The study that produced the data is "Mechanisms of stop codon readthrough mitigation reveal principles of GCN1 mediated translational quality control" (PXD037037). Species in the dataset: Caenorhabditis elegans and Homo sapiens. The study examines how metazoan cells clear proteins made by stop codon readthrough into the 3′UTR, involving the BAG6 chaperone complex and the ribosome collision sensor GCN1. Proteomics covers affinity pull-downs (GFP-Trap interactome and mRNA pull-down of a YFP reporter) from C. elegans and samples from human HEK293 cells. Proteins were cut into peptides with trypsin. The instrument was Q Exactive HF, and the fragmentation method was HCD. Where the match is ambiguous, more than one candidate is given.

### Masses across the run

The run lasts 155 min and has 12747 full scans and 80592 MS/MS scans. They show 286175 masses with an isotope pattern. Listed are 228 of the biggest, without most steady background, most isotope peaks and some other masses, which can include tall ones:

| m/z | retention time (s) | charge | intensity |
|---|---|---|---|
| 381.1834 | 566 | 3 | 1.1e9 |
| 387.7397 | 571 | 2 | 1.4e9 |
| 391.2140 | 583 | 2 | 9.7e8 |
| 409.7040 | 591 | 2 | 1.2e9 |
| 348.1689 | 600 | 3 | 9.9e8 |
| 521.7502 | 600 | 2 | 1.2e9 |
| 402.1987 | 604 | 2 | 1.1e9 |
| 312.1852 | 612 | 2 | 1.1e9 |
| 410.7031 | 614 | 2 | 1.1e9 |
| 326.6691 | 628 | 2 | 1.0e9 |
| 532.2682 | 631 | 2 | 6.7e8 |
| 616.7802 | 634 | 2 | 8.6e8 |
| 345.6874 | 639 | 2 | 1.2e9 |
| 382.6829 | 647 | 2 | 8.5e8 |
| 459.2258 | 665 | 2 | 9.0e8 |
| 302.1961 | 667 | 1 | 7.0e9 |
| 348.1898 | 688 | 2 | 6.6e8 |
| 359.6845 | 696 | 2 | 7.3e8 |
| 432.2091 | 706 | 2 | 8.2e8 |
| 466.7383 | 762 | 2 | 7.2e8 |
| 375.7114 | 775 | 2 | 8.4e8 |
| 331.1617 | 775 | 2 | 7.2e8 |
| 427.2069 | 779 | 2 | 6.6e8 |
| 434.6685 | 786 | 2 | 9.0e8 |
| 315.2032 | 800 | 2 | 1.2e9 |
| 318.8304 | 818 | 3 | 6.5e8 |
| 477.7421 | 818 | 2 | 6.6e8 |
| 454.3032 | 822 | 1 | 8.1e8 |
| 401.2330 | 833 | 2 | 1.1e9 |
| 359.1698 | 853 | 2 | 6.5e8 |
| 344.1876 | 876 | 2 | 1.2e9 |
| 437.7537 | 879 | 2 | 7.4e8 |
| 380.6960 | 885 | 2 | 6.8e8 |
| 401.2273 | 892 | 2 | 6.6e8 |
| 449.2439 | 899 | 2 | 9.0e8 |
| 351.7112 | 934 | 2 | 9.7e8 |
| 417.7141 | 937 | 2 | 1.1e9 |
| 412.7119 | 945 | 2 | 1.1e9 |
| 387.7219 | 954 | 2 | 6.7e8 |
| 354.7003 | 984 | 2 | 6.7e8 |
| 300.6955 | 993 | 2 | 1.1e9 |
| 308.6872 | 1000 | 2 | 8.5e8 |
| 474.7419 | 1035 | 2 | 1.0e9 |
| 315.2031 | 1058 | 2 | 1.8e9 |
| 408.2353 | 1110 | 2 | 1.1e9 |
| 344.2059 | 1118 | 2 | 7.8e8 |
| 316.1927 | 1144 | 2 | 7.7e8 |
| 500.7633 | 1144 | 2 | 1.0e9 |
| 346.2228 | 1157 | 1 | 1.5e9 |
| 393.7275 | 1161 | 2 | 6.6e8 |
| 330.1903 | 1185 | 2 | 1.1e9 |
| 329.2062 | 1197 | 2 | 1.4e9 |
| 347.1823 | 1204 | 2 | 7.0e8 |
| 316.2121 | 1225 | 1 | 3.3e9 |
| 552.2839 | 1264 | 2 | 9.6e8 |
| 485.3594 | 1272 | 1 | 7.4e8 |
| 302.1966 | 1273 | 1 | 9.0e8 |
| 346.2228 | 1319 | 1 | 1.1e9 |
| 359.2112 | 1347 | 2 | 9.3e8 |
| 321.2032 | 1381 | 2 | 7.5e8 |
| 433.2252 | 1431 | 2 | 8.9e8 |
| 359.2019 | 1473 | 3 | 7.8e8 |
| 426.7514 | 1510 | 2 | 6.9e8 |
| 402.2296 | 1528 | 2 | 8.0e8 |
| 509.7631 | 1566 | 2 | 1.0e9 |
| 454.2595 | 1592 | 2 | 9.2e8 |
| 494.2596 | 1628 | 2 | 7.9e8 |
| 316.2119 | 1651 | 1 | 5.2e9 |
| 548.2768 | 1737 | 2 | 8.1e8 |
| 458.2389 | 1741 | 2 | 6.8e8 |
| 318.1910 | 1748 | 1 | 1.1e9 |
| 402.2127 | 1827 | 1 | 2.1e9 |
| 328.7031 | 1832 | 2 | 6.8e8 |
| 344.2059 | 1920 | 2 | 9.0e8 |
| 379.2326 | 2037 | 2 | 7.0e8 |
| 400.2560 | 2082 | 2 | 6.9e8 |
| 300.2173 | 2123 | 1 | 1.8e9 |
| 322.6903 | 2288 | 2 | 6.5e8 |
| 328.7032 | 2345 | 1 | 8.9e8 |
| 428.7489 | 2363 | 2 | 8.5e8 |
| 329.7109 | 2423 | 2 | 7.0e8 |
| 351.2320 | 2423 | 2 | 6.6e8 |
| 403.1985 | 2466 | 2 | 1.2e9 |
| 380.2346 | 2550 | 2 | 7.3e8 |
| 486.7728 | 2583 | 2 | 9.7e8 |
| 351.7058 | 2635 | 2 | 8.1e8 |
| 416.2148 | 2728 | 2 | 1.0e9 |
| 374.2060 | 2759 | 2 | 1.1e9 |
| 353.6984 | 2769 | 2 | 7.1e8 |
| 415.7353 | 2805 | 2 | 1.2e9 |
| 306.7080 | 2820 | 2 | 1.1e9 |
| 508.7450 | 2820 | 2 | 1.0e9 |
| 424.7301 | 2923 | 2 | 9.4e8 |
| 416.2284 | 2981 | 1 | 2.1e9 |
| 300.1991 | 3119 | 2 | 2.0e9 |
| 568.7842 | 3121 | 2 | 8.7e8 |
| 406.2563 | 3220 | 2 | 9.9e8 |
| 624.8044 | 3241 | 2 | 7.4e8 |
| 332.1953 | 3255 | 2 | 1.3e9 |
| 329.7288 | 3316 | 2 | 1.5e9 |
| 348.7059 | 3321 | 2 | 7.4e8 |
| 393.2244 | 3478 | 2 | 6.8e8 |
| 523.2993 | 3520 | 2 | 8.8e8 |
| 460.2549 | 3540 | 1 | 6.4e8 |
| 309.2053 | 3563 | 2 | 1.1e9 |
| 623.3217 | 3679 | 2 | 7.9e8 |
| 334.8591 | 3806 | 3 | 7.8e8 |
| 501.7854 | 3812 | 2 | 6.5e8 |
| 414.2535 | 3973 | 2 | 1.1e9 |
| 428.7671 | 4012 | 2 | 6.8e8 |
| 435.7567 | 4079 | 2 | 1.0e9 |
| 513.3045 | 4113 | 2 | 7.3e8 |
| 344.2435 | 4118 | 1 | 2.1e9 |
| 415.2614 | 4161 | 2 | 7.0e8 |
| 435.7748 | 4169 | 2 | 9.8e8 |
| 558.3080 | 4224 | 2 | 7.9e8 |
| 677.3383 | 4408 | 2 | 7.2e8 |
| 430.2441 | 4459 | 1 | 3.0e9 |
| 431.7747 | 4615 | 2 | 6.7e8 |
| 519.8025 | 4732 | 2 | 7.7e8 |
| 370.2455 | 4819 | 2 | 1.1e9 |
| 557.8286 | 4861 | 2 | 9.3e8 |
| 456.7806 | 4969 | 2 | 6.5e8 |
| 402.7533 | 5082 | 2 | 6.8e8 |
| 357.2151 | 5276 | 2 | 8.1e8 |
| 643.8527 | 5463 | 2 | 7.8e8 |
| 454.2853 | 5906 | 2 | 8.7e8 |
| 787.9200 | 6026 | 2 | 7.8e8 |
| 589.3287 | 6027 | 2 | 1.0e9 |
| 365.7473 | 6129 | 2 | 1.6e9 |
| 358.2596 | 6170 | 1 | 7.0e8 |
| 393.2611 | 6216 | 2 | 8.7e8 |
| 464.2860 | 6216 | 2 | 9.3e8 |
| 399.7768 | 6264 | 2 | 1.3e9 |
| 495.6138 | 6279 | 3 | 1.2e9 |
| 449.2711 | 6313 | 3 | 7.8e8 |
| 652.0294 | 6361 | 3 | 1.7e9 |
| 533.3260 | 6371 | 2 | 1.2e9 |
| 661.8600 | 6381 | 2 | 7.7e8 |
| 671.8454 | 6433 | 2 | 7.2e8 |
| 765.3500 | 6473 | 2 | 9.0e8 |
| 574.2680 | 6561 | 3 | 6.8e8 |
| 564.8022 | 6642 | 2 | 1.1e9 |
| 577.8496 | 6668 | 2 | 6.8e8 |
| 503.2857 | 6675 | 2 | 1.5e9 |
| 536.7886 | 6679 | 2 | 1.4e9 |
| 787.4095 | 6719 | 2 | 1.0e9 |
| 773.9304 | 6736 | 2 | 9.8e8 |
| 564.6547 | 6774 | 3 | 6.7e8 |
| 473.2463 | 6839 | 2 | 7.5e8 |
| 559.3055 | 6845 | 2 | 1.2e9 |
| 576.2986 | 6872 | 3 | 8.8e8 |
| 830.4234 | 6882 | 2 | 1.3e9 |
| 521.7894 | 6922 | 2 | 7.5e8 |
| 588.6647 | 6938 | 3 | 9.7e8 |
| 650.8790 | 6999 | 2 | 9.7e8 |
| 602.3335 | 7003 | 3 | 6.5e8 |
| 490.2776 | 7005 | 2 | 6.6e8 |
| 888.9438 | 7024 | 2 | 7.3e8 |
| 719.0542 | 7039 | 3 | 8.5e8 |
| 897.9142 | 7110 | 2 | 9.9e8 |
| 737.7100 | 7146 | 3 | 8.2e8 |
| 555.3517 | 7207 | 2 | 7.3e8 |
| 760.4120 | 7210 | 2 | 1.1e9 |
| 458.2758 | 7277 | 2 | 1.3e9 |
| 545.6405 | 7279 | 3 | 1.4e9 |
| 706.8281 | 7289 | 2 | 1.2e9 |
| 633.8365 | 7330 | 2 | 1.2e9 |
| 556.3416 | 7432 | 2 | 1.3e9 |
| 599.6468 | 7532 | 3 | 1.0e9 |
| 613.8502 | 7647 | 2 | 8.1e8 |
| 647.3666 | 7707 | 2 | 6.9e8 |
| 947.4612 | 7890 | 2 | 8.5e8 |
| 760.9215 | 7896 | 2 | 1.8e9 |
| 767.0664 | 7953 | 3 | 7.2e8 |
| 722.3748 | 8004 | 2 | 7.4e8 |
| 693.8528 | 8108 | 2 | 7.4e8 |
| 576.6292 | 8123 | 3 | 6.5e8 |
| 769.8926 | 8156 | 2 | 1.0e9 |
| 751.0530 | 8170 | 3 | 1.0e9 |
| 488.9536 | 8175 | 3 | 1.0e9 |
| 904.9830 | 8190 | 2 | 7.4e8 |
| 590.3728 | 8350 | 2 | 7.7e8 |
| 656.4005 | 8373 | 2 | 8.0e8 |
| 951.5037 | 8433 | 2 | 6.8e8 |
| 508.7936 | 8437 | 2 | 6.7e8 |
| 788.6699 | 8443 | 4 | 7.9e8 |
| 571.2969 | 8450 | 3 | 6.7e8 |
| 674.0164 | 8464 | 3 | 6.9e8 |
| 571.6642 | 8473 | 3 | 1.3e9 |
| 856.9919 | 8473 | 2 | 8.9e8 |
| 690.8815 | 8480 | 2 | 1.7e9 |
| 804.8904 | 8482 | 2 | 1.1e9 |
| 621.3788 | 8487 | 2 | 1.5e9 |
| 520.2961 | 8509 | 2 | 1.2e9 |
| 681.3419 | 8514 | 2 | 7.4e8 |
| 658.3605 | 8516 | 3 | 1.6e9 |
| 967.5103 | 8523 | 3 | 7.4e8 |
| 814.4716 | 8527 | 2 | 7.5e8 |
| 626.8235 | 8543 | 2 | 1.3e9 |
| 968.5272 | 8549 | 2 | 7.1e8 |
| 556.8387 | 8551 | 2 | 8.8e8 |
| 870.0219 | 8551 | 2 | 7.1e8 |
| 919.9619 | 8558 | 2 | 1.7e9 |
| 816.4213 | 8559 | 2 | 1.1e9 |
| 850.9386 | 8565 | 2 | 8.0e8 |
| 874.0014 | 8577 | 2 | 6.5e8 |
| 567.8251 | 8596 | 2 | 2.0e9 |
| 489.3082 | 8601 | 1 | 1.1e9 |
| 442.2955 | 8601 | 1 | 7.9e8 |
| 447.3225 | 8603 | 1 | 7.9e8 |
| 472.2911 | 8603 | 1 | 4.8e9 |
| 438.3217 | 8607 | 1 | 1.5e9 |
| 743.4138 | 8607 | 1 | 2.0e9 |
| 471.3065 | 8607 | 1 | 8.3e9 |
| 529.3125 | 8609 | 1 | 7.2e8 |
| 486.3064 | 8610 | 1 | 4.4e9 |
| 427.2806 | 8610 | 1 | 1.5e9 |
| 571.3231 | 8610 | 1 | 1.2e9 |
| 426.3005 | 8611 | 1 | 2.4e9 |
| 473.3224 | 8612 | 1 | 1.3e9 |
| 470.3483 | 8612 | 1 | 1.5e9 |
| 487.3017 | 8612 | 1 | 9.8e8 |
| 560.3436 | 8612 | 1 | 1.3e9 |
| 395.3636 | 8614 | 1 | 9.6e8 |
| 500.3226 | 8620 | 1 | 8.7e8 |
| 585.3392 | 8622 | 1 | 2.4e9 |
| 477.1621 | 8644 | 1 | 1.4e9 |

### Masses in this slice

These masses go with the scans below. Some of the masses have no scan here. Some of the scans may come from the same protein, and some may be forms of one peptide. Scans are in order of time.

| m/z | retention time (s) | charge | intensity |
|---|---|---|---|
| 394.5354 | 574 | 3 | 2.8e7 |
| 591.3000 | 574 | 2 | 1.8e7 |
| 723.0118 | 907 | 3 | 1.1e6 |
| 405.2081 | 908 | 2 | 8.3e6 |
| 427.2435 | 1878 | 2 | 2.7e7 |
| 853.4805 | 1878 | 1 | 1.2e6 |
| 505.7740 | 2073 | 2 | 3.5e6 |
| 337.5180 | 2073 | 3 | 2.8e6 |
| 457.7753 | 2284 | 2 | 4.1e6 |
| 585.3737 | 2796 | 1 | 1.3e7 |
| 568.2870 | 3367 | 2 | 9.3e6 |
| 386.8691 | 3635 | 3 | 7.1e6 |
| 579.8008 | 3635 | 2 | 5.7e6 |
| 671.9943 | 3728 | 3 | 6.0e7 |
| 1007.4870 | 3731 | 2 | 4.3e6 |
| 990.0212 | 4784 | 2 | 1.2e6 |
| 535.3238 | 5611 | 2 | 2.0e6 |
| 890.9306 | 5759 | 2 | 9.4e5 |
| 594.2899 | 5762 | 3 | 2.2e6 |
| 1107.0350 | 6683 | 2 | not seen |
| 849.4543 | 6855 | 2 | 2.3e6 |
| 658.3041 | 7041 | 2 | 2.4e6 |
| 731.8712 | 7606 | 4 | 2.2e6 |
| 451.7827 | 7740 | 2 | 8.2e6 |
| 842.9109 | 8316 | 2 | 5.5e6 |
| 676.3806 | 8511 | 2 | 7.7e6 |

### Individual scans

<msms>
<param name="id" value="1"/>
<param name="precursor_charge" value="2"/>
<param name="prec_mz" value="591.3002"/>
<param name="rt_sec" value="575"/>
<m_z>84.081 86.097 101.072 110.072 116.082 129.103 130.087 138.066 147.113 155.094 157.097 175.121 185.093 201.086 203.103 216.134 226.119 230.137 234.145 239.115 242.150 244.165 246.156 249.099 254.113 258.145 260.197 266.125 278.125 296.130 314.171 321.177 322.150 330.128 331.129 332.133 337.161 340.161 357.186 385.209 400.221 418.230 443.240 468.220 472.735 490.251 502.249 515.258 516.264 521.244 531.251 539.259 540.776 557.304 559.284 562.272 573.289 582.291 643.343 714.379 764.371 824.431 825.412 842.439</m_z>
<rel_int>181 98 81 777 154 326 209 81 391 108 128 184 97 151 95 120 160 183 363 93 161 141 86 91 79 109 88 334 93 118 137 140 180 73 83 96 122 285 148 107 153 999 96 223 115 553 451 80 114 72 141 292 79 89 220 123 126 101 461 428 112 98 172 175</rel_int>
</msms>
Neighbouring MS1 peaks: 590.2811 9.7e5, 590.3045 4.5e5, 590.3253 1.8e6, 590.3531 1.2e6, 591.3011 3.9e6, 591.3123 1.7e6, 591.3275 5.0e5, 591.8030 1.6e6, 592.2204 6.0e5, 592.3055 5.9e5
Possible sequences:
1. TTHQAPQPSSK (confidence 0.99)
Peak identities: K-NH3 immonium 84.081, Q immonium 101.072, H immonium 110.072, y1-H2O 129.103, y1-NH3 130.087, y1 147.113, b2-H2O 185.093, b2 203.103, y2-H2O 216.134, int PQ 226.119, y2 234.145, int TH 239.115, int HQ 266.125, y3 321.177, b3-H2O 322.150, int HQA 337.161, b3 340.161, y4-H2O 400.221, y4 418.230, b4 468.220, y9^2 490.251, b5-H2O 521.244, b5 539.259, y10^2 540.776, precursor-H2O^2 582.291, y6 643.343, y7 714.379, b7 764.371, y8-H2O 824.431, y8-NH3 825.412, y8 842.439

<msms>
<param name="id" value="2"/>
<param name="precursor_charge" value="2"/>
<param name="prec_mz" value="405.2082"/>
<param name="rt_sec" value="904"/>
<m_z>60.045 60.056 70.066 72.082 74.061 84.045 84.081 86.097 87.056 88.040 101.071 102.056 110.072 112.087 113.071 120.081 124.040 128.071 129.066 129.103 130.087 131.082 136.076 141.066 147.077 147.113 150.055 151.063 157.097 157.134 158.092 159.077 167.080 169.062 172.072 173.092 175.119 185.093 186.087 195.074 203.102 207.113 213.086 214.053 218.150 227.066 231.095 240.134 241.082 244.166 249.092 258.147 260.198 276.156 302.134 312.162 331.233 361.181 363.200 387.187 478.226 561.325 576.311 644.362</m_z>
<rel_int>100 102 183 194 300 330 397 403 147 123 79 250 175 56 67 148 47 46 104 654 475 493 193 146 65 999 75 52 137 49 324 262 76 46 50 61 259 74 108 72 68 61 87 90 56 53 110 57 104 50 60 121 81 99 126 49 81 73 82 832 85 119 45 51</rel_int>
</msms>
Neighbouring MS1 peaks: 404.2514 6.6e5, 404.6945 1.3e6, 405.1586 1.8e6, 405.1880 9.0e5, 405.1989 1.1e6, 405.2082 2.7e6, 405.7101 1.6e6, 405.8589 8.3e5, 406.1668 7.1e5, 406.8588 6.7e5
Possible sequences:
1. TM[+15.9949]TEALK (confidence 0.95)
Peak identities: a1 74.061, E-H2O immonium 84.045, K-NH3 immonium 84.081, L/I immonium 86.097, E immonium 102.056, y1-H2O 129.103, y1-NH3 130.087, y1 147.113, b2-CH4SO 185.093, b2 249.092, y2 260.198, int TEA 302.134, y3 331.233, y5 561.325, y6-CH4SO 644.362

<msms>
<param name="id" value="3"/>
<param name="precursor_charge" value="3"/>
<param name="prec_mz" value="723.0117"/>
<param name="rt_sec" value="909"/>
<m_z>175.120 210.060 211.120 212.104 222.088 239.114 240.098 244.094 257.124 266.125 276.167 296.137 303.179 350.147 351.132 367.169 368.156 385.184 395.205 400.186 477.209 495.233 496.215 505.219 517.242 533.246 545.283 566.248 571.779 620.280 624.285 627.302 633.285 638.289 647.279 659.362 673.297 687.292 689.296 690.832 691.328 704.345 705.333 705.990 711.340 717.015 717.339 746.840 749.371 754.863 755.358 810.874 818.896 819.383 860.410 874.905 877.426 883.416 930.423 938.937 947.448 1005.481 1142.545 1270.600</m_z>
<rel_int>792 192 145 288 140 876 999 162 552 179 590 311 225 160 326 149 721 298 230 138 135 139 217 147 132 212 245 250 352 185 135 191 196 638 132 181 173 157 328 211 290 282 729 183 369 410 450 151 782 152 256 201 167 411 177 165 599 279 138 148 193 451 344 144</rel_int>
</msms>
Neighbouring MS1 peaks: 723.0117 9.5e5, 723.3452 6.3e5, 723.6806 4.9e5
Possible sequences:
1. QQQQQQQQHQQGFNQQR (confidence 0.99)
Peak identities: y1 175.120, b2-H2O 239.114, b2-NH3 240.098, b2 257.124, int QH 266.125, y2 303.179, b3-H2O 367.169, b3-NH3 368.156, b3 385.184, b4-H2O 495.233, b4-NH3 496.215, y4 545.283, y9^2 571.779, b5-NH3 624.285, y10-NH3^2 627.302, y11-NH3^2 691.328, precursor-H2O^3 717.015, precursor-NH3^3 717.339, y6 749.371, y12-NH3^2 755.358, y13-NH3^2 819.383, y7-NH3 860.410, y7 877.426, y14-NH3^2 883.416, y15-NH3^2 947.448, y8 1005.481, y9 1142.545, y10 1270.600

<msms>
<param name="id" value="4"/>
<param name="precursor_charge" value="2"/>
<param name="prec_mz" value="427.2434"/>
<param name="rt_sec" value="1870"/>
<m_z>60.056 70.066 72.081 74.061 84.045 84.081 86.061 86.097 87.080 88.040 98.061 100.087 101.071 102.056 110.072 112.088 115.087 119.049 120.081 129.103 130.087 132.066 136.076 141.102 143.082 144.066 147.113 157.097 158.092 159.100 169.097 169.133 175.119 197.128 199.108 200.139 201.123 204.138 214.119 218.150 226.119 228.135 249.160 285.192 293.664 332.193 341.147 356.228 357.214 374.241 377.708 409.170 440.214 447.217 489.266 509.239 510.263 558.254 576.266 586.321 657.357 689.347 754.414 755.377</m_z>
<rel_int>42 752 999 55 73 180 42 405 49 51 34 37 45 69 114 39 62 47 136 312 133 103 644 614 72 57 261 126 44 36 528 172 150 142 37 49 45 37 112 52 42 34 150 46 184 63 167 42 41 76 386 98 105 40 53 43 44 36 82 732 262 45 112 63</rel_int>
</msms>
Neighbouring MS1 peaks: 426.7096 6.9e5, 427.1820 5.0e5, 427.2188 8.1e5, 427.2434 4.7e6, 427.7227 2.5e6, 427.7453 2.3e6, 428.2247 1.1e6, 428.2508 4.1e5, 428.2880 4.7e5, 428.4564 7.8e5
Possible sequences:
1. VPAPDQVK (confidence 0.99)
Peak identities: P immonium 70.066, V immonium 72.081, Q-NH3 immonium 84.045, K-NH3 immonium 84.081, D immonium 88.040, Q immonium 101.071, y1-H2O 129.103, y1-NH3 130.087, int PA-CO 141.102, y1 147.113, int PA 169.097, a2 169.133, b2 197.128, int QV-CO 200.139, int QV 228.135, y5^2 293.664, int PDQ 341.147, y3-H2O 356.228, y3-NH3 357.214, y3 374.241, y7^2 377.708, int PDQV 440.214, y4 489.266, int PAPDQ 509.239, y5 586.321, y6 657.357, y7 754.414

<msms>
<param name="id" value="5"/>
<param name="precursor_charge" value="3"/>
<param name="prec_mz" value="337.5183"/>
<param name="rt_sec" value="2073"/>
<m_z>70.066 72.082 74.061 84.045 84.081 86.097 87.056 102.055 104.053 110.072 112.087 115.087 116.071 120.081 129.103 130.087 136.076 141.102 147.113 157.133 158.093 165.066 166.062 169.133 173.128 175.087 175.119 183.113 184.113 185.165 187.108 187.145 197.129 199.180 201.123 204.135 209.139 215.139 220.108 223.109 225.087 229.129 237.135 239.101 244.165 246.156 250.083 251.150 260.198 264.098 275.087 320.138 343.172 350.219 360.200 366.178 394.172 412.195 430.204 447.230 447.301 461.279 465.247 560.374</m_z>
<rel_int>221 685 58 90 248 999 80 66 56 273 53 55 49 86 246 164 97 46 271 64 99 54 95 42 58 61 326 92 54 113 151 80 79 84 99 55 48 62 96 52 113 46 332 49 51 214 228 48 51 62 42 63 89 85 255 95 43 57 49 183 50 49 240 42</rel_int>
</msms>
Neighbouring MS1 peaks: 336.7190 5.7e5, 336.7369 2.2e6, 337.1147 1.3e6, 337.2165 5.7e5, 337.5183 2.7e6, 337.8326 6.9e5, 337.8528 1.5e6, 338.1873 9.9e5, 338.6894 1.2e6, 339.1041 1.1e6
Possible sequences:
1. VHLDVSNAR (confidence 0.99)
Peak identities: V immonium 72.082, L/I immonium 86.097, N immonium 87.056, H immonium 110.072, R-NH3 immonium 112.087, y1-NH3 158.093, y1 175.119, int VS 187.108, a2 209.139, y2-NH3 229.129, b2 237.135, y2 246.156, int HL 251.150, y3-NH3 343.172, b3 350.219, y3 360.200, int HLD 366.178, y4-NH3 430.204, y4 447.230, b4 465.247

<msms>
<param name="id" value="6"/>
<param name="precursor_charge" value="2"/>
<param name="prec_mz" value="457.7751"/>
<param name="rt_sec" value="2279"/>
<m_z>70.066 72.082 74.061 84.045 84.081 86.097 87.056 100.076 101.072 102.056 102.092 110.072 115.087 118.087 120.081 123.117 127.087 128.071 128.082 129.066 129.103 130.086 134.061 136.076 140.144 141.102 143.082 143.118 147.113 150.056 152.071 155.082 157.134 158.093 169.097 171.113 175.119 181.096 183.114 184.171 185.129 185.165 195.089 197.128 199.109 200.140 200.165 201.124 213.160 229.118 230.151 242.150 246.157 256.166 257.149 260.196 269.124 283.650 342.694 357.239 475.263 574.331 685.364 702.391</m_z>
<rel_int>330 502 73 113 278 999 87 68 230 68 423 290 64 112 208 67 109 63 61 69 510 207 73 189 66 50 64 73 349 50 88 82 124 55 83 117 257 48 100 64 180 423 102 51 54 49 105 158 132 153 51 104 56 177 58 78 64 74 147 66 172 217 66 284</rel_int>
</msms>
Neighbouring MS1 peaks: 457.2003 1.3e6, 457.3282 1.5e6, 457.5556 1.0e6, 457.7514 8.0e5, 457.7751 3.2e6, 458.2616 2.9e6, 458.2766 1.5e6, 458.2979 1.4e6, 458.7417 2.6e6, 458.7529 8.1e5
Possible sequences:
1. VLQVTQAR (confidence 0.99)
Peak identities: V immonium 72.082, T immonium 74.061, Q-NH3 immonium 84.045, L/I immonium 86.097, Q immonium 101.072, y1-NH3 158.093, y1 175.119, a2 185.165, b2 213.160, y2 246.157, y6-H2O^2 342.694, y4 475.263, y5 574.331, y6-NH3 685.364, y6 702.391

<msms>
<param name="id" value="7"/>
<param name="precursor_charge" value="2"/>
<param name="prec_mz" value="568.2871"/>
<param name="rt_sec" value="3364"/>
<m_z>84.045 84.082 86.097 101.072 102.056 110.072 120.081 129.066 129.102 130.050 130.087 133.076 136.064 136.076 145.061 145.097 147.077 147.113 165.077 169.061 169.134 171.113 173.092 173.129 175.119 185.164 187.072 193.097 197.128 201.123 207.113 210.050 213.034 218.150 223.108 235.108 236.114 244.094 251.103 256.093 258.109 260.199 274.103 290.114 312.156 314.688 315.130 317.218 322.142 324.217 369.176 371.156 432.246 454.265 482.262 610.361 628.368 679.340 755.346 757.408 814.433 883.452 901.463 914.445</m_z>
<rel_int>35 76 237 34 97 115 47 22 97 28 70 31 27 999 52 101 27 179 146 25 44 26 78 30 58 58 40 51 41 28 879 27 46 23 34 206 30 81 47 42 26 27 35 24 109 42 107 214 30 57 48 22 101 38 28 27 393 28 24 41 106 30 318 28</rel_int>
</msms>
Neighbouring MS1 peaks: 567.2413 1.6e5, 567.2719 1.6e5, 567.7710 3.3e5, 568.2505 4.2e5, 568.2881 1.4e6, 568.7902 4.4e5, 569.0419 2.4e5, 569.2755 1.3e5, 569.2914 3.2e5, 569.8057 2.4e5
Possible sequences:
1. AYSGEPVDGLK (confidence 0.99)
Peak identities: E-H2O immonium 84.045, K-NH3 immonium 84.082, L/I immonium 86.097, E immonium 102.056, y1-H2O 129.102, y1-NH3 130.087, Y immonium 136.076, int SG 145.061, y1 147.113, int GE-H2O 169.061, int PV-CO 169.134, int GL 171.113, int GE 187.072, int PV 197.128, a2 207.113, int YS-CO 223.108, b2 235.108, b2 isotope 236.114, int YS 251.103, int SGE-H2O 256.093, y2 260.199, int SGE 274.103, int PVD 312.156, y6^2 314.688, y3 317.218, b3 322.142, int PVDG 369.176, int SGEP 371.156, y4 432.246, int PVDGL 482.262, y6-H2O 610.361, y6 628.368, y7 757.408, y8 814.433, y9-H2O 883.452, y9 901.463

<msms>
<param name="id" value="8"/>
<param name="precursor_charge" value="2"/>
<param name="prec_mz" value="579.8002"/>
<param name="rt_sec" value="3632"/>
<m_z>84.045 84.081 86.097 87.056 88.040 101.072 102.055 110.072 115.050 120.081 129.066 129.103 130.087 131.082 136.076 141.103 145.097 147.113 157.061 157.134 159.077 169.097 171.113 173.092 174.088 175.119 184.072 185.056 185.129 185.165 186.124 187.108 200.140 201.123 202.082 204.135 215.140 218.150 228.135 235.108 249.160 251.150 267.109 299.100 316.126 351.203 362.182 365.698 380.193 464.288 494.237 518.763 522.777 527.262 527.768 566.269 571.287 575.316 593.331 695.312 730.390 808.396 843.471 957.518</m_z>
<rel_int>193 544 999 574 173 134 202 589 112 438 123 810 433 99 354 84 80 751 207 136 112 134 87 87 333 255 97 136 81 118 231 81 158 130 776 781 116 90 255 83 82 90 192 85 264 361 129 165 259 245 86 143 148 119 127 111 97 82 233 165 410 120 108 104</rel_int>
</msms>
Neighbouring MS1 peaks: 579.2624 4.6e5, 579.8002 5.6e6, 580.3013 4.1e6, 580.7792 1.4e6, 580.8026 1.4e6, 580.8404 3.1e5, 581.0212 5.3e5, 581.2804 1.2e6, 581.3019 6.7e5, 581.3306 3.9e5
Possible sequences:
1. NSNIHELFGK (confidence 0.99)
Peak identities: E-H2O immonium 84.045, K-NH3 immonium 84.081, L/I immonium 86.097, a1 87.056, E immonium 102.055, H immonium 110.072, F immonium 120.081, y1-H2O 129.103, y1-NH3 130.087, y1 147.113, a2 174.088, b2-H2O 184.072, b2-NH3 185.056, y2-H2O 186.124, y2-NH3 187.108, int NI-CO 200.140, b2 202.082, y2 204.135, int NI 228.135, int IH 251.150, int HE 267.109, b3-NH3 299.100, b3 316.126, y3 351.203, int IHE-H2O 362.182, y6^2 365.698, int IHE 380.193, y4 464.288, int NIHE 494.237, y9^2 522.777, int HELF 527.262, b5 566.269, precursor-NH3^2 571.287, y5-H2O 575.316, y5 593.331, b6 695.312, y6 730.390, b7 808.396, y7 843.471, y8 957.518

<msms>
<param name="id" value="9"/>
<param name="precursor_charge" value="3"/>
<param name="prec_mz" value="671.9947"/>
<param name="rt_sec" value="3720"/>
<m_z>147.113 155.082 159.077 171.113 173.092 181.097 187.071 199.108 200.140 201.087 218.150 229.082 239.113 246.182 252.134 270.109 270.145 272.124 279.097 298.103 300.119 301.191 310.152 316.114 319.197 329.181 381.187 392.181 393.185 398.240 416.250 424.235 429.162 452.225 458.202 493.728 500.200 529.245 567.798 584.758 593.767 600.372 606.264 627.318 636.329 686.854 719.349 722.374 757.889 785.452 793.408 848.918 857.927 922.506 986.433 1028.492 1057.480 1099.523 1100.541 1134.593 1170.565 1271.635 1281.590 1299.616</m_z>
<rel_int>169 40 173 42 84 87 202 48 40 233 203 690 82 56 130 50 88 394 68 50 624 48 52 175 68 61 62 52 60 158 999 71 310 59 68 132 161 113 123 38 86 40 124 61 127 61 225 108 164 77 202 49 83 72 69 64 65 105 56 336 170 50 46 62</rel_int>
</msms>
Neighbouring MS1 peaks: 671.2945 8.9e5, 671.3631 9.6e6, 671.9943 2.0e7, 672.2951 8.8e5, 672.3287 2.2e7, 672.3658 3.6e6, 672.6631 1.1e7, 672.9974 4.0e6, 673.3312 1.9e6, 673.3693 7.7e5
Possible sequences:
1. [+42.0106]-ADAEAAATHPDHGQAIPTAK (confidence 0.99)
Peak identities: y1 147.113, int AT-H2O 155.082, int DA-CO 159.077, int PT-CO 171.113, int AT 173.092, int PT-H2O 181.097, int DA 187.071, int PT 199.108, y2-H2O 200.140, a2 201.087, y2 218.150, b2 229.082, int TH 239.113, int PTA-H2O 252.134, int PTA 270.145, a3 272.124, int DAE-H2O 298.103, b3 300.119, y3-H2O 301.191, int ATH 310.152, int DAE 316.114, y3 319.197, int AATH 381.187, y4-H2O 398.240, y4 416.250, b4 429.162, b5 500.200, y11^2 567.798, y6 600.372, b12-H2O^2 606.264, y12-H2O^2 627.318, y12^2 636.329, y13^2 686.854, y14^2 722.374, y15^2 757.889, y8 785.452, y16^2 793.408, y17-H2O^2 848.918, y17^2 857.927, y9 922.506, y11 1134.593

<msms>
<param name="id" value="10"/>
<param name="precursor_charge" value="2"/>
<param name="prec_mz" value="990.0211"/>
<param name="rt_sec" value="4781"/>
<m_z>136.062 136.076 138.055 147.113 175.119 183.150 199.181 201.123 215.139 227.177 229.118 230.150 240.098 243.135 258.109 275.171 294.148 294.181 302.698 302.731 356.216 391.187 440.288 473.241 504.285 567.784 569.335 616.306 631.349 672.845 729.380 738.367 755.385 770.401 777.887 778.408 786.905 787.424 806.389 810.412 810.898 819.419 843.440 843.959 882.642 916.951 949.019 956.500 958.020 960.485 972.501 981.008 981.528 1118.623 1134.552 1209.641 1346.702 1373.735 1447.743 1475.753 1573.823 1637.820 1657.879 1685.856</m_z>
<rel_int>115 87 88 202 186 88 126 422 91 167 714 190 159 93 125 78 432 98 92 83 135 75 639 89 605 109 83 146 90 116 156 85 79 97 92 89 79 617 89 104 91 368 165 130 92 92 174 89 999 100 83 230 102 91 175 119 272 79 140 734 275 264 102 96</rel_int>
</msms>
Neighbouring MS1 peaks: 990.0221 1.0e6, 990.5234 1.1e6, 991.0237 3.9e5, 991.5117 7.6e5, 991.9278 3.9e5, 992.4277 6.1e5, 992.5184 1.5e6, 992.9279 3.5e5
Possible sequences:
1. EVLPSGELRVEHEPIM[+15.9949]K (confidence 0.99)
Peak identities: y1 147.113, a2 201.123, int EL-CO 215.139, b2 229.118, y2-CH4SO 230.150, int EL 243.135, y2 294.148, y4-CH4SO 440.288, y4 504.285, y5-NH3 616.306, b13-H2O^2 729.380, b13^2 738.367, y6 770.401, b14-H2O^2 777.887, b14^2 786.905, y14-CH4SO^2 787.424, y14-H2O^2 810.412, y14-NH3^2 810.898, y14^2 819.419, b15^2 843.440, b16^2 916.951, precursor-CH4SO^2 958.020, precursor-H2O^2 981.008, b9 981.528, b11 1209.641, b12 1346.702, a13 1447.743, b13 1475.753, y14-CH4SO 1573.823, y14 1637.820, a15 1657.879, b15 1685.856

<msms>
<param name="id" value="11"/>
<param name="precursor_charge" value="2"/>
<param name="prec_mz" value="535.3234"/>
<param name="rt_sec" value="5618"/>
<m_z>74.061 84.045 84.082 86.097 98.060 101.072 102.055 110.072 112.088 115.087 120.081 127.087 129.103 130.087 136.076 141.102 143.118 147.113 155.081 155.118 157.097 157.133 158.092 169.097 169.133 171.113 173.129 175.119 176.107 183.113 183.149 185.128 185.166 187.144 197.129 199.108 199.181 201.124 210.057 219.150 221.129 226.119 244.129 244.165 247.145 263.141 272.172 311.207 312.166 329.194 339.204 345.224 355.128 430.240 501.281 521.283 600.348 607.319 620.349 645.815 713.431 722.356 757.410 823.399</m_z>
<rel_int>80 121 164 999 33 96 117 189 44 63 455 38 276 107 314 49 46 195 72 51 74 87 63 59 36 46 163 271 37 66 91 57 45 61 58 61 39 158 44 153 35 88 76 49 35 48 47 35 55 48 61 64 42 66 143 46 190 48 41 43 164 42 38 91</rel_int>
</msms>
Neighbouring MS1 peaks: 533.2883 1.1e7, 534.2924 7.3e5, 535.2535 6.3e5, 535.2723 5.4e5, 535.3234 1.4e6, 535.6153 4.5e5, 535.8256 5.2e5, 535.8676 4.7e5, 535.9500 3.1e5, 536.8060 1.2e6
Possible sequences:
1. GVSILVATPGR (confidence 0.99)
Peak identities: T immonium 74.061, L/I immonium 86.097, R-NH3 immonium 112.088, a2 129.103, b2 157.097, y1-NH3 158.092, y1 175.119, b3-H2O 226.119, b3 244.129, y3-NH3 312.166, y3 329.194, b4-H2O 339.204, y4 430.240, y5 501.281, y6 600.348, y7 713.431

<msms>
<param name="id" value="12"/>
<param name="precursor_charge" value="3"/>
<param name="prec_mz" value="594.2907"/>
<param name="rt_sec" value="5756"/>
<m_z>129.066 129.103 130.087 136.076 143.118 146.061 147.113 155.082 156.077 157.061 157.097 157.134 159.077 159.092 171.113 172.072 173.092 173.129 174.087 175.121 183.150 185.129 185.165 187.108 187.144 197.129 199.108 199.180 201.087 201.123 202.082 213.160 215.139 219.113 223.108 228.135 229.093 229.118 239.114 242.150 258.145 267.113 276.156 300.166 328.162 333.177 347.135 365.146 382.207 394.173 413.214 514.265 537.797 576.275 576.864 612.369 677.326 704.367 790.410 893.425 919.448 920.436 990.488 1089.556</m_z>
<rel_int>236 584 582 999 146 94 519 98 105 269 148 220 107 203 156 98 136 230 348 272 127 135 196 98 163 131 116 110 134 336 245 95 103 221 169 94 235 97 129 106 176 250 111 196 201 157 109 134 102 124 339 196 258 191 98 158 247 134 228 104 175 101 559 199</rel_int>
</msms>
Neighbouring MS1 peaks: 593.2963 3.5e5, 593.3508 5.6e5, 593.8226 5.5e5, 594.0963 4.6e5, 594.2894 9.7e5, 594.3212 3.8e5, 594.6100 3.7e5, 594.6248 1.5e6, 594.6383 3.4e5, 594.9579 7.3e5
Possible sequences:
1. NSYGGNVVAEIYTHEK (confidence 0.99)
Peak identities: y1-H2O 129.103, y1-NH3 130.087, Y immonium 136.076, y1 147.113, a2 174.087, b2 202.082, int GGN 229.093, y2-H2O 258.145, y2 276.156, int GGNV 328.162, b3-H2O 347.135, b3 365.146, y3 413.214, y4 514.265, y5 677.326, y6 790.410, y7 919.448, y8 990.488, y9 1089.556

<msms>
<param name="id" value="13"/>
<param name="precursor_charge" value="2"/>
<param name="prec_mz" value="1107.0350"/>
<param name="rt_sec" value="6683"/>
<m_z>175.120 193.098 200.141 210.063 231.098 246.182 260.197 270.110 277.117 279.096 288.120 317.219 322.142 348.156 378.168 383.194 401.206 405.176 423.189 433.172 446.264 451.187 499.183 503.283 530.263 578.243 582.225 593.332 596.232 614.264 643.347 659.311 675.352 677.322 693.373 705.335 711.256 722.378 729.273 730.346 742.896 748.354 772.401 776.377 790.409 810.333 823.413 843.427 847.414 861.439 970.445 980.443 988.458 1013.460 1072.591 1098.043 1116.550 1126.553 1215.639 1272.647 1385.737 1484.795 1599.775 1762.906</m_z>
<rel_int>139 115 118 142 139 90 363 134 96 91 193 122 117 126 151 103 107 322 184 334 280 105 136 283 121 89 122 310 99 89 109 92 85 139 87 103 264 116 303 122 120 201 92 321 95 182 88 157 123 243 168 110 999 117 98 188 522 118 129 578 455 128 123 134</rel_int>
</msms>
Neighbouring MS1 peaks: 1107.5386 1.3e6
Possible sequences:
1. ETGYYDVLGVKPDASDNELK (confidence 0.99)
Peak identities: b2 231.098, y2 260.197, b3-H2O 270.110, int YD 279.096, b3 288.120, int TGY 322.142, int YDV 378.168, a4 423.189, b4-H2O 433.172, b4 451.187, int GYYD 499.183, y4 503.283, b5-H2O 596.232, y13^2 693.373, y6 705.335, b6-H2O 711.256, b6 729.273, y14^2 742.896, y7 776.377, b7-H2O 810.333, y9-H2O 970.445, b9-H2O 980.443, y9 988.458, precursor-H2O^2 1098.043, y10 1116.550, y11 1215.639, y12 1272.647, y13 1385.737, y14 1484.795, y16 1762.906

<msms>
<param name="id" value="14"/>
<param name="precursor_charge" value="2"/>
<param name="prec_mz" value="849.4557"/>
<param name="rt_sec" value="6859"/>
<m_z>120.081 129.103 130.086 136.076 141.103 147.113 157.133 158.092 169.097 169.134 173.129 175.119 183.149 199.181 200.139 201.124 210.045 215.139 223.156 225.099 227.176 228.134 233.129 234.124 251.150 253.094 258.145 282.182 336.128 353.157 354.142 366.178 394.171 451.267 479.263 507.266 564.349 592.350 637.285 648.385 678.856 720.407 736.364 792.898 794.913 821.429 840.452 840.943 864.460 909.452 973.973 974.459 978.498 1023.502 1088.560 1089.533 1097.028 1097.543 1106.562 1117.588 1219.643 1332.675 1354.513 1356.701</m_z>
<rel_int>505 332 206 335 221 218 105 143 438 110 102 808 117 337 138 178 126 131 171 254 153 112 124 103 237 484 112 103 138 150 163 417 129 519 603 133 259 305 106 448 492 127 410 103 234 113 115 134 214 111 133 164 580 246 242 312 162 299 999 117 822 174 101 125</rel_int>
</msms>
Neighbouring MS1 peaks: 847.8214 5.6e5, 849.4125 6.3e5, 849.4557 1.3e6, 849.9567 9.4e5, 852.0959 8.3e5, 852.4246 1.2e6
Possible sequences:
1. LLDHLQNTDNFLVR (confidence 0.99)
Peak identities: F immonium 120.081, y1-NH3 158.092, y1 175.119, a2 199.181, int HL-CO 223.156, int DH-CO 225.099, b2 227.176, int HL 251.150, int DH 253.094, int LDH 366.178, a4 451.267, b4 479.263, a5 564.349, b5 592.350, y5 648.385, y11^2 678.856, b6 720.407, y12^2 736.364, precursor-H2O^2 840.452, precursor-NH3^2 840.943, y7 864.460, y8 978.498, y9-H2O 1088.560, y9-NH3 1089.533, y9 1106.562, y10 1219.643, y11 1356.701

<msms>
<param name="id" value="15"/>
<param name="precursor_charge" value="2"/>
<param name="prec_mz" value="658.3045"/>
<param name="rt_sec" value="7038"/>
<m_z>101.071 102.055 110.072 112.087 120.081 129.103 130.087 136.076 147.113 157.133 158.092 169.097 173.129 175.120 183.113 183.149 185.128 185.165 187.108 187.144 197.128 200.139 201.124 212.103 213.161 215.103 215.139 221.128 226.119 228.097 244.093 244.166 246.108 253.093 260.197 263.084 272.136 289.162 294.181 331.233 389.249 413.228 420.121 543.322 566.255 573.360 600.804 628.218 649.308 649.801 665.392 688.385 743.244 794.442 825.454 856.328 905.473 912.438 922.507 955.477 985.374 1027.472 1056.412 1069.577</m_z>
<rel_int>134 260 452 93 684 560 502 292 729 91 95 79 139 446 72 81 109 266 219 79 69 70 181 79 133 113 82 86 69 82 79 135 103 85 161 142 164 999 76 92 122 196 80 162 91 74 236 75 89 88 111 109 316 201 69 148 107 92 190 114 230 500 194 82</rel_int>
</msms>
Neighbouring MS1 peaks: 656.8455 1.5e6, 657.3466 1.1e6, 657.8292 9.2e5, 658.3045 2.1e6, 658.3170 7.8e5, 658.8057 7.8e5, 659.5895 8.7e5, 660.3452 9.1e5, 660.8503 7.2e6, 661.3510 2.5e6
Possible sequences:
1. C[+39.9949]FEAHDIEALK (confidence 0.70)
Peak identities: E immonium 102.055, H immonium 110.072, F immonium 120.081, y1-H2O 129.103, y1-NH3 130.087, y1 147.113, y2 260.197, a2 263.084, y3 331.233, y7^2 413.228, b3 420.121, y5 573.360, b5 628.218, y6 688.385, b6 743.244, y7 825.454, b7 856.328, b8 985.374, b9 1056.412

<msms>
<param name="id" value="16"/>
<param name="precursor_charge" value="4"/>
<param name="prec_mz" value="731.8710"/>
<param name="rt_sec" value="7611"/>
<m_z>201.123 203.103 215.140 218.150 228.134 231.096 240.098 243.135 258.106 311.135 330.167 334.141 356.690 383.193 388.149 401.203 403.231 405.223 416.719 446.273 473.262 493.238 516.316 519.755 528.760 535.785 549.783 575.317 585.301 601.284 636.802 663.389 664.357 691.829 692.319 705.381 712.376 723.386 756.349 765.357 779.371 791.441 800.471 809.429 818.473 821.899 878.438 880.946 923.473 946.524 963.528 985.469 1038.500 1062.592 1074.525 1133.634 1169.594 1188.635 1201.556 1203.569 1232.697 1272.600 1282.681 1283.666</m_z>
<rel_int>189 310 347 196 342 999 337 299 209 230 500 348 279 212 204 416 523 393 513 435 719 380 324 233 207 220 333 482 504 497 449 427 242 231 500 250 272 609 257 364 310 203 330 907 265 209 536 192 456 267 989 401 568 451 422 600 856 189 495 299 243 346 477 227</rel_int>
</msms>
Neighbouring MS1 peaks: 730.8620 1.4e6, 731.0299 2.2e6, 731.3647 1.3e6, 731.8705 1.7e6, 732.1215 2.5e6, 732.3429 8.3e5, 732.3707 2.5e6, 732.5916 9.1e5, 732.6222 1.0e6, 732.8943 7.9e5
Possible sequences:
1. LNQSQREELALIEQAYDNPHEALSR (confidence 0.99)
Peak identities: int LS 201.123, int EL-CO 215.140, b2 228.134, int EL 243.135, y6^2 356.690, int EALS 401.203, y7^2 405.223, y4 446.273, b8^2 493.238, y9^2 519.755, b9^2 549.783, y5 575.317, b10^2 585.301, y10^2 601.284, y11^2 636.802, y12-H2O^2 691.829, y12-NH3^2 692.319, y6 712.376, y13-H2O^2 756.349, y13^2 765.357, y7 809.429, y14^2 821.899, y15^2 878.438, y8 923.473, b8 985.469, y9 1038.500, b10 1169.594, y10 1201.556, y11 1272.600, b11 1282.681

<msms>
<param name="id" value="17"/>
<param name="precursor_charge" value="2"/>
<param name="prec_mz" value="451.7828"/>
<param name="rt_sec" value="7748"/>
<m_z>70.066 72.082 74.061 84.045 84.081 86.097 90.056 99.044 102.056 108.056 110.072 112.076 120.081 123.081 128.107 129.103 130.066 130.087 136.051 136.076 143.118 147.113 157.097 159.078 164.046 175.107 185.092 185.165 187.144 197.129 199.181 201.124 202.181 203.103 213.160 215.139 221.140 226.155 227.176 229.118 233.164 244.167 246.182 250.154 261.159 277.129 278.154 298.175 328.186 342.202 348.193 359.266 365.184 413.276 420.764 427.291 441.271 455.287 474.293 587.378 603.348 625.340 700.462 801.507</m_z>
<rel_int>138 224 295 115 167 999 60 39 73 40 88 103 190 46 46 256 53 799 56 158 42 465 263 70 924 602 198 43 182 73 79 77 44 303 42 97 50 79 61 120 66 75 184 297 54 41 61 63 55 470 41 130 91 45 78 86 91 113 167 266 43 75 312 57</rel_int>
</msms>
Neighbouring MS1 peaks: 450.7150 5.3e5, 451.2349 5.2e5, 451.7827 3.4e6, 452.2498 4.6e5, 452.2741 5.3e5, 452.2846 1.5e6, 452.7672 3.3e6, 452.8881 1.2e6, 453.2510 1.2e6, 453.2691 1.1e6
Possible sequences:
1. TTLLDLVK (confidence 0.99)
Peak identities: V immonium 72.082, a1 74.061, K-NH3 immonium 84.081, L/I immonium 86.097, y1-H2O 129.103, y1-NH3 130.087, y1 147.113, a2 175.107, b2-H2O 185.092, int LV-CO 185.165, int TL-CO 187.144, int TL-H2O 197.129, int LL-CO 199.181, int LD-CO 201.124, b2 203.103, int LV 213.160, int TL 215.139, int LL 227.176, int LD 229.118, y2 246.182, b3-H2O 298.175, int DLV 328.186, int LLD 342.202, y3 359.266, int LDLV 441.271, int LLDL 455.287, y4 474.293, y5 587.378, y6 700.462, y7 801.507

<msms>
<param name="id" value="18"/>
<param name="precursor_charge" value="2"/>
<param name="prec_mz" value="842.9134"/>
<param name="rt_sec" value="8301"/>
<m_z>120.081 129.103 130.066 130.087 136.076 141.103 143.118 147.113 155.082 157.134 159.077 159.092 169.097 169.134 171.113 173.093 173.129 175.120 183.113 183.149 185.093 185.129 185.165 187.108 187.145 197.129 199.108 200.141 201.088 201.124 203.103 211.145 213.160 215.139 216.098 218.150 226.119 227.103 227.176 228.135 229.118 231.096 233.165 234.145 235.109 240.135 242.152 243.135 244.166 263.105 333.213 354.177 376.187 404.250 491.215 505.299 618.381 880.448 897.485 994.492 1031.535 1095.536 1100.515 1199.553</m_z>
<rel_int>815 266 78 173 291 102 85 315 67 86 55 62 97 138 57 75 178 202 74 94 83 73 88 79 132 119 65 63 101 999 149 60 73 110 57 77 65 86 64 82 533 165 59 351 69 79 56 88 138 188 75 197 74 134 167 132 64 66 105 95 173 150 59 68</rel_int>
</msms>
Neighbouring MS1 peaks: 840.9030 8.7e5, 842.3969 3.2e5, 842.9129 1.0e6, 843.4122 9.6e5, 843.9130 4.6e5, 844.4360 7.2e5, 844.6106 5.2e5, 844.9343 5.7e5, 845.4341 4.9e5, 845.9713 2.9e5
Possible sequences:
1. DIFDVTNM[+15.9949]DLTAVSK (confidence 0.99)
Peak identities: F immonium 120.081, y1-H2O 129.103, y1-NH3 130.087, int AV-CO 143.118, y1 147.113, int TA-H2O 155.082, int VS-H2O 169.097, int AV 171.113, int TA 173.093, int VS 187.108, int LT-CO 187.145, int LT-H2O 197.129, a2 201.124, int LT 215.139, int TN 216.098, b2 229.118, y2 234.145, int FD-CO 235.109, int FD 263.105, y3 333.213, b3 376.187, y4 404.250, b4 491.215, y5 505.299, y6 618.381, y8 880.448, y9 994.492, y10-CH4SO 1031.535, y10 1095.536

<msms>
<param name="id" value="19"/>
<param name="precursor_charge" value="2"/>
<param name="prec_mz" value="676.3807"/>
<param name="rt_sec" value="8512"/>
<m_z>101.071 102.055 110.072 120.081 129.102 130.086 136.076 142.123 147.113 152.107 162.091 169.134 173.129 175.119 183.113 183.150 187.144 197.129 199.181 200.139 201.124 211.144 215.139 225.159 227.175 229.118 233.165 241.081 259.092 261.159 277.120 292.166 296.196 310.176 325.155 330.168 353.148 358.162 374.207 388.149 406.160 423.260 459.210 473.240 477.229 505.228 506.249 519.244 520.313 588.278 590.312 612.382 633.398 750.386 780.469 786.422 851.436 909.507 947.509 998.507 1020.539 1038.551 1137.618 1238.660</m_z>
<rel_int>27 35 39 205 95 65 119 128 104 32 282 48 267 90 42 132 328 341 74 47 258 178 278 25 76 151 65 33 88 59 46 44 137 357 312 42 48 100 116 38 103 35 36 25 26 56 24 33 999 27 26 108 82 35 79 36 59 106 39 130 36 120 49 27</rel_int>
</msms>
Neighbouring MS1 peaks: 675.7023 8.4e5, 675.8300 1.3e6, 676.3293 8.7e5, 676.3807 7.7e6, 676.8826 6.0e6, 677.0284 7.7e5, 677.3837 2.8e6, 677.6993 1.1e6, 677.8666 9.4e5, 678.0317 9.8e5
Possible sequences:
1. ITVEEFIPIYK (confidence 0.99)
Peak identities: E immonium 102.055, F immonium 120.081, y1-H2O 129.102, y1-NH3 130.086, Y immonium 136.076, y1 147.113, int TV-CO 173.129, int TV-H2O 183.113, int IP-CO 183.150, a2 187.144, b2-H2O 197.129, int TV 201.124, int IP 211.144, b2 215.139, int VE 229.118, int FI-CO 233.165, int EE-H2O 241.081, int EE 259.092, int FI 261.159, int EF 277.120, y2-H2O 292.166, b3-H2O 296.196, y2 310.176, int TVE 330.168, int VEE 358.162, int PIY 374.207, int EEF-H2O 388.149, int EEF 406.160, y3 423.260, int TVEE 459.210, int VEEF 505.228, int EEFI 519.244, y4 520.313, y5 633.398, y6 780.469, y7 909.507, y8-H2O 1020.539, y8 1038.551, y9 1137.618, y10 1238.660

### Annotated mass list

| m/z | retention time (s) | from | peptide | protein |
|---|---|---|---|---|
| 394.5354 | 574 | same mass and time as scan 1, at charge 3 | TTHQAPQPSSK | dbt-1 |
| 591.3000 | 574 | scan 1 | TTHQAPQPSSK | dbt-1 |
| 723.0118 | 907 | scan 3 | QQQQQQQQHQQGFNQQR | pqn-70 |
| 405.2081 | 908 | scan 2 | TM[+15.9949]TEALK | dbt-1 |
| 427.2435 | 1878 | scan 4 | VPAPDQVK | Mitochondrial import inner membrane translocase subunit Tim21 (O62198) |
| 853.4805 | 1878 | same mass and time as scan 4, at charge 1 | VPAPDQVK | Mitochondrial import inner membrane translocase subunit Tim21 (O62198) |
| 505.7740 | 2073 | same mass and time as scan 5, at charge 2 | VHLDVSNAR | VWFA domain-containing protein (Q22482) |
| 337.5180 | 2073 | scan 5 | VHLDVSNAR | VWFA domain-containing protein (Q22482) |
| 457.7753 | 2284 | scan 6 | VLQVTQAR | VWFA domain-containing protein (Q22482) |
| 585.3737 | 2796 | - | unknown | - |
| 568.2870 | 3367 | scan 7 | AYSGEPVDGLK | C15H9.9 |
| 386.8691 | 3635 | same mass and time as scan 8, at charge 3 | NSNIHELFGK | pqn-70 |
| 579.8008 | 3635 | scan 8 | NSNIHELFGK | pqn-70 |
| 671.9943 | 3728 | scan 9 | [+42.0106]-ADAEAAATHPDHGQAIPTAK | Mitochondrial import inner membrane translocase subunit Tim21 (O62198) |
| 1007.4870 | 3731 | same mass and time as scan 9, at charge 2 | [+42.0106]-ADAEAAATHPDHGQAIPTAK | Mitochondrial import inner membrane translocase subunit Tim21 (O62198) |
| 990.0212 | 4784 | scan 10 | EVLPSGELRVEHEPIM[+15.9949]K | Mitochondrial import inner membrane translocase subunit Tim21 (O62198) |
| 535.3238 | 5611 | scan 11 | GVSILVATPGR | ATP-dependent RNA helicase (O61815) |
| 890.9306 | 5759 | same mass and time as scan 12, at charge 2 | NSYGGNVVAEIYTHEK | VWFA domain-containing protein (Q22482) |
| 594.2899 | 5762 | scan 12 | NSYGGNVVAEIYTHEK | VWFA domain-containing protein (Q22482) |
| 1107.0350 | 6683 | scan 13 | ETGYYDVLGVKPDASDNELK | dnj-12 |
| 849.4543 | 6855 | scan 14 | LLDHLQNTDNFLVR | ATP-dependent RNA helicase (O61815) |
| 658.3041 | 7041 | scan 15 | C[+39.9949]FEAHDIEALK (uncertain) | cdc-37, if the peptide is right |
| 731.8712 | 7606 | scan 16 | LNQSQREELALIEQAYDNPHEALSR | prp-8 |
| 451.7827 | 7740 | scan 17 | TTLLDLVK | lnp-1 |
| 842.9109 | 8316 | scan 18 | DIFDVTNM[+15.9949]DLTAVSK | ATP-dependent RNA helicase (O61815) |
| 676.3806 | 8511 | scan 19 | ITVEEFIPIYK | mlc-7 |

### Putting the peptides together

- Scans 1 and 2: 2 peptides of Lipoamide acyltransferase component of branched-chain alpha-keto acid dehydrogenase complex, mitochondrial (dbt-1, Q23571). These scans cover residues 199-209 and 232-238 of its 448 residues.
- Scans 3 and 8: 2 peptides of Prion-like-(Q/N-rich)-domain-bearing protein (pqn-70, Q7JLH5). These scans cover residues 158-167 and 204-220 of its 243 residues.
- Scans 4, 9 and 10: 3 peptides of Mitochondrial import inner membrane translocase subunit Tim21 (CELE_F32A11.1, O62198). These scans cover residues 2-21, 89-105 and 191-198 of its 319 residues.
- Scans 5, 6 and 12: 3 peptides of VWFA domain-containing protein (CELE_T14B4.3, Q22482). These scans cover residues 174-182, 207-222 and 237-244 of its 296 residues.
- Scans 11, 14 and 18: 3 peptides of ATP-dependent RNA helicase (B0511.6, O61815). These scans cover residues 190-214 and 486-500 of its 544 residues.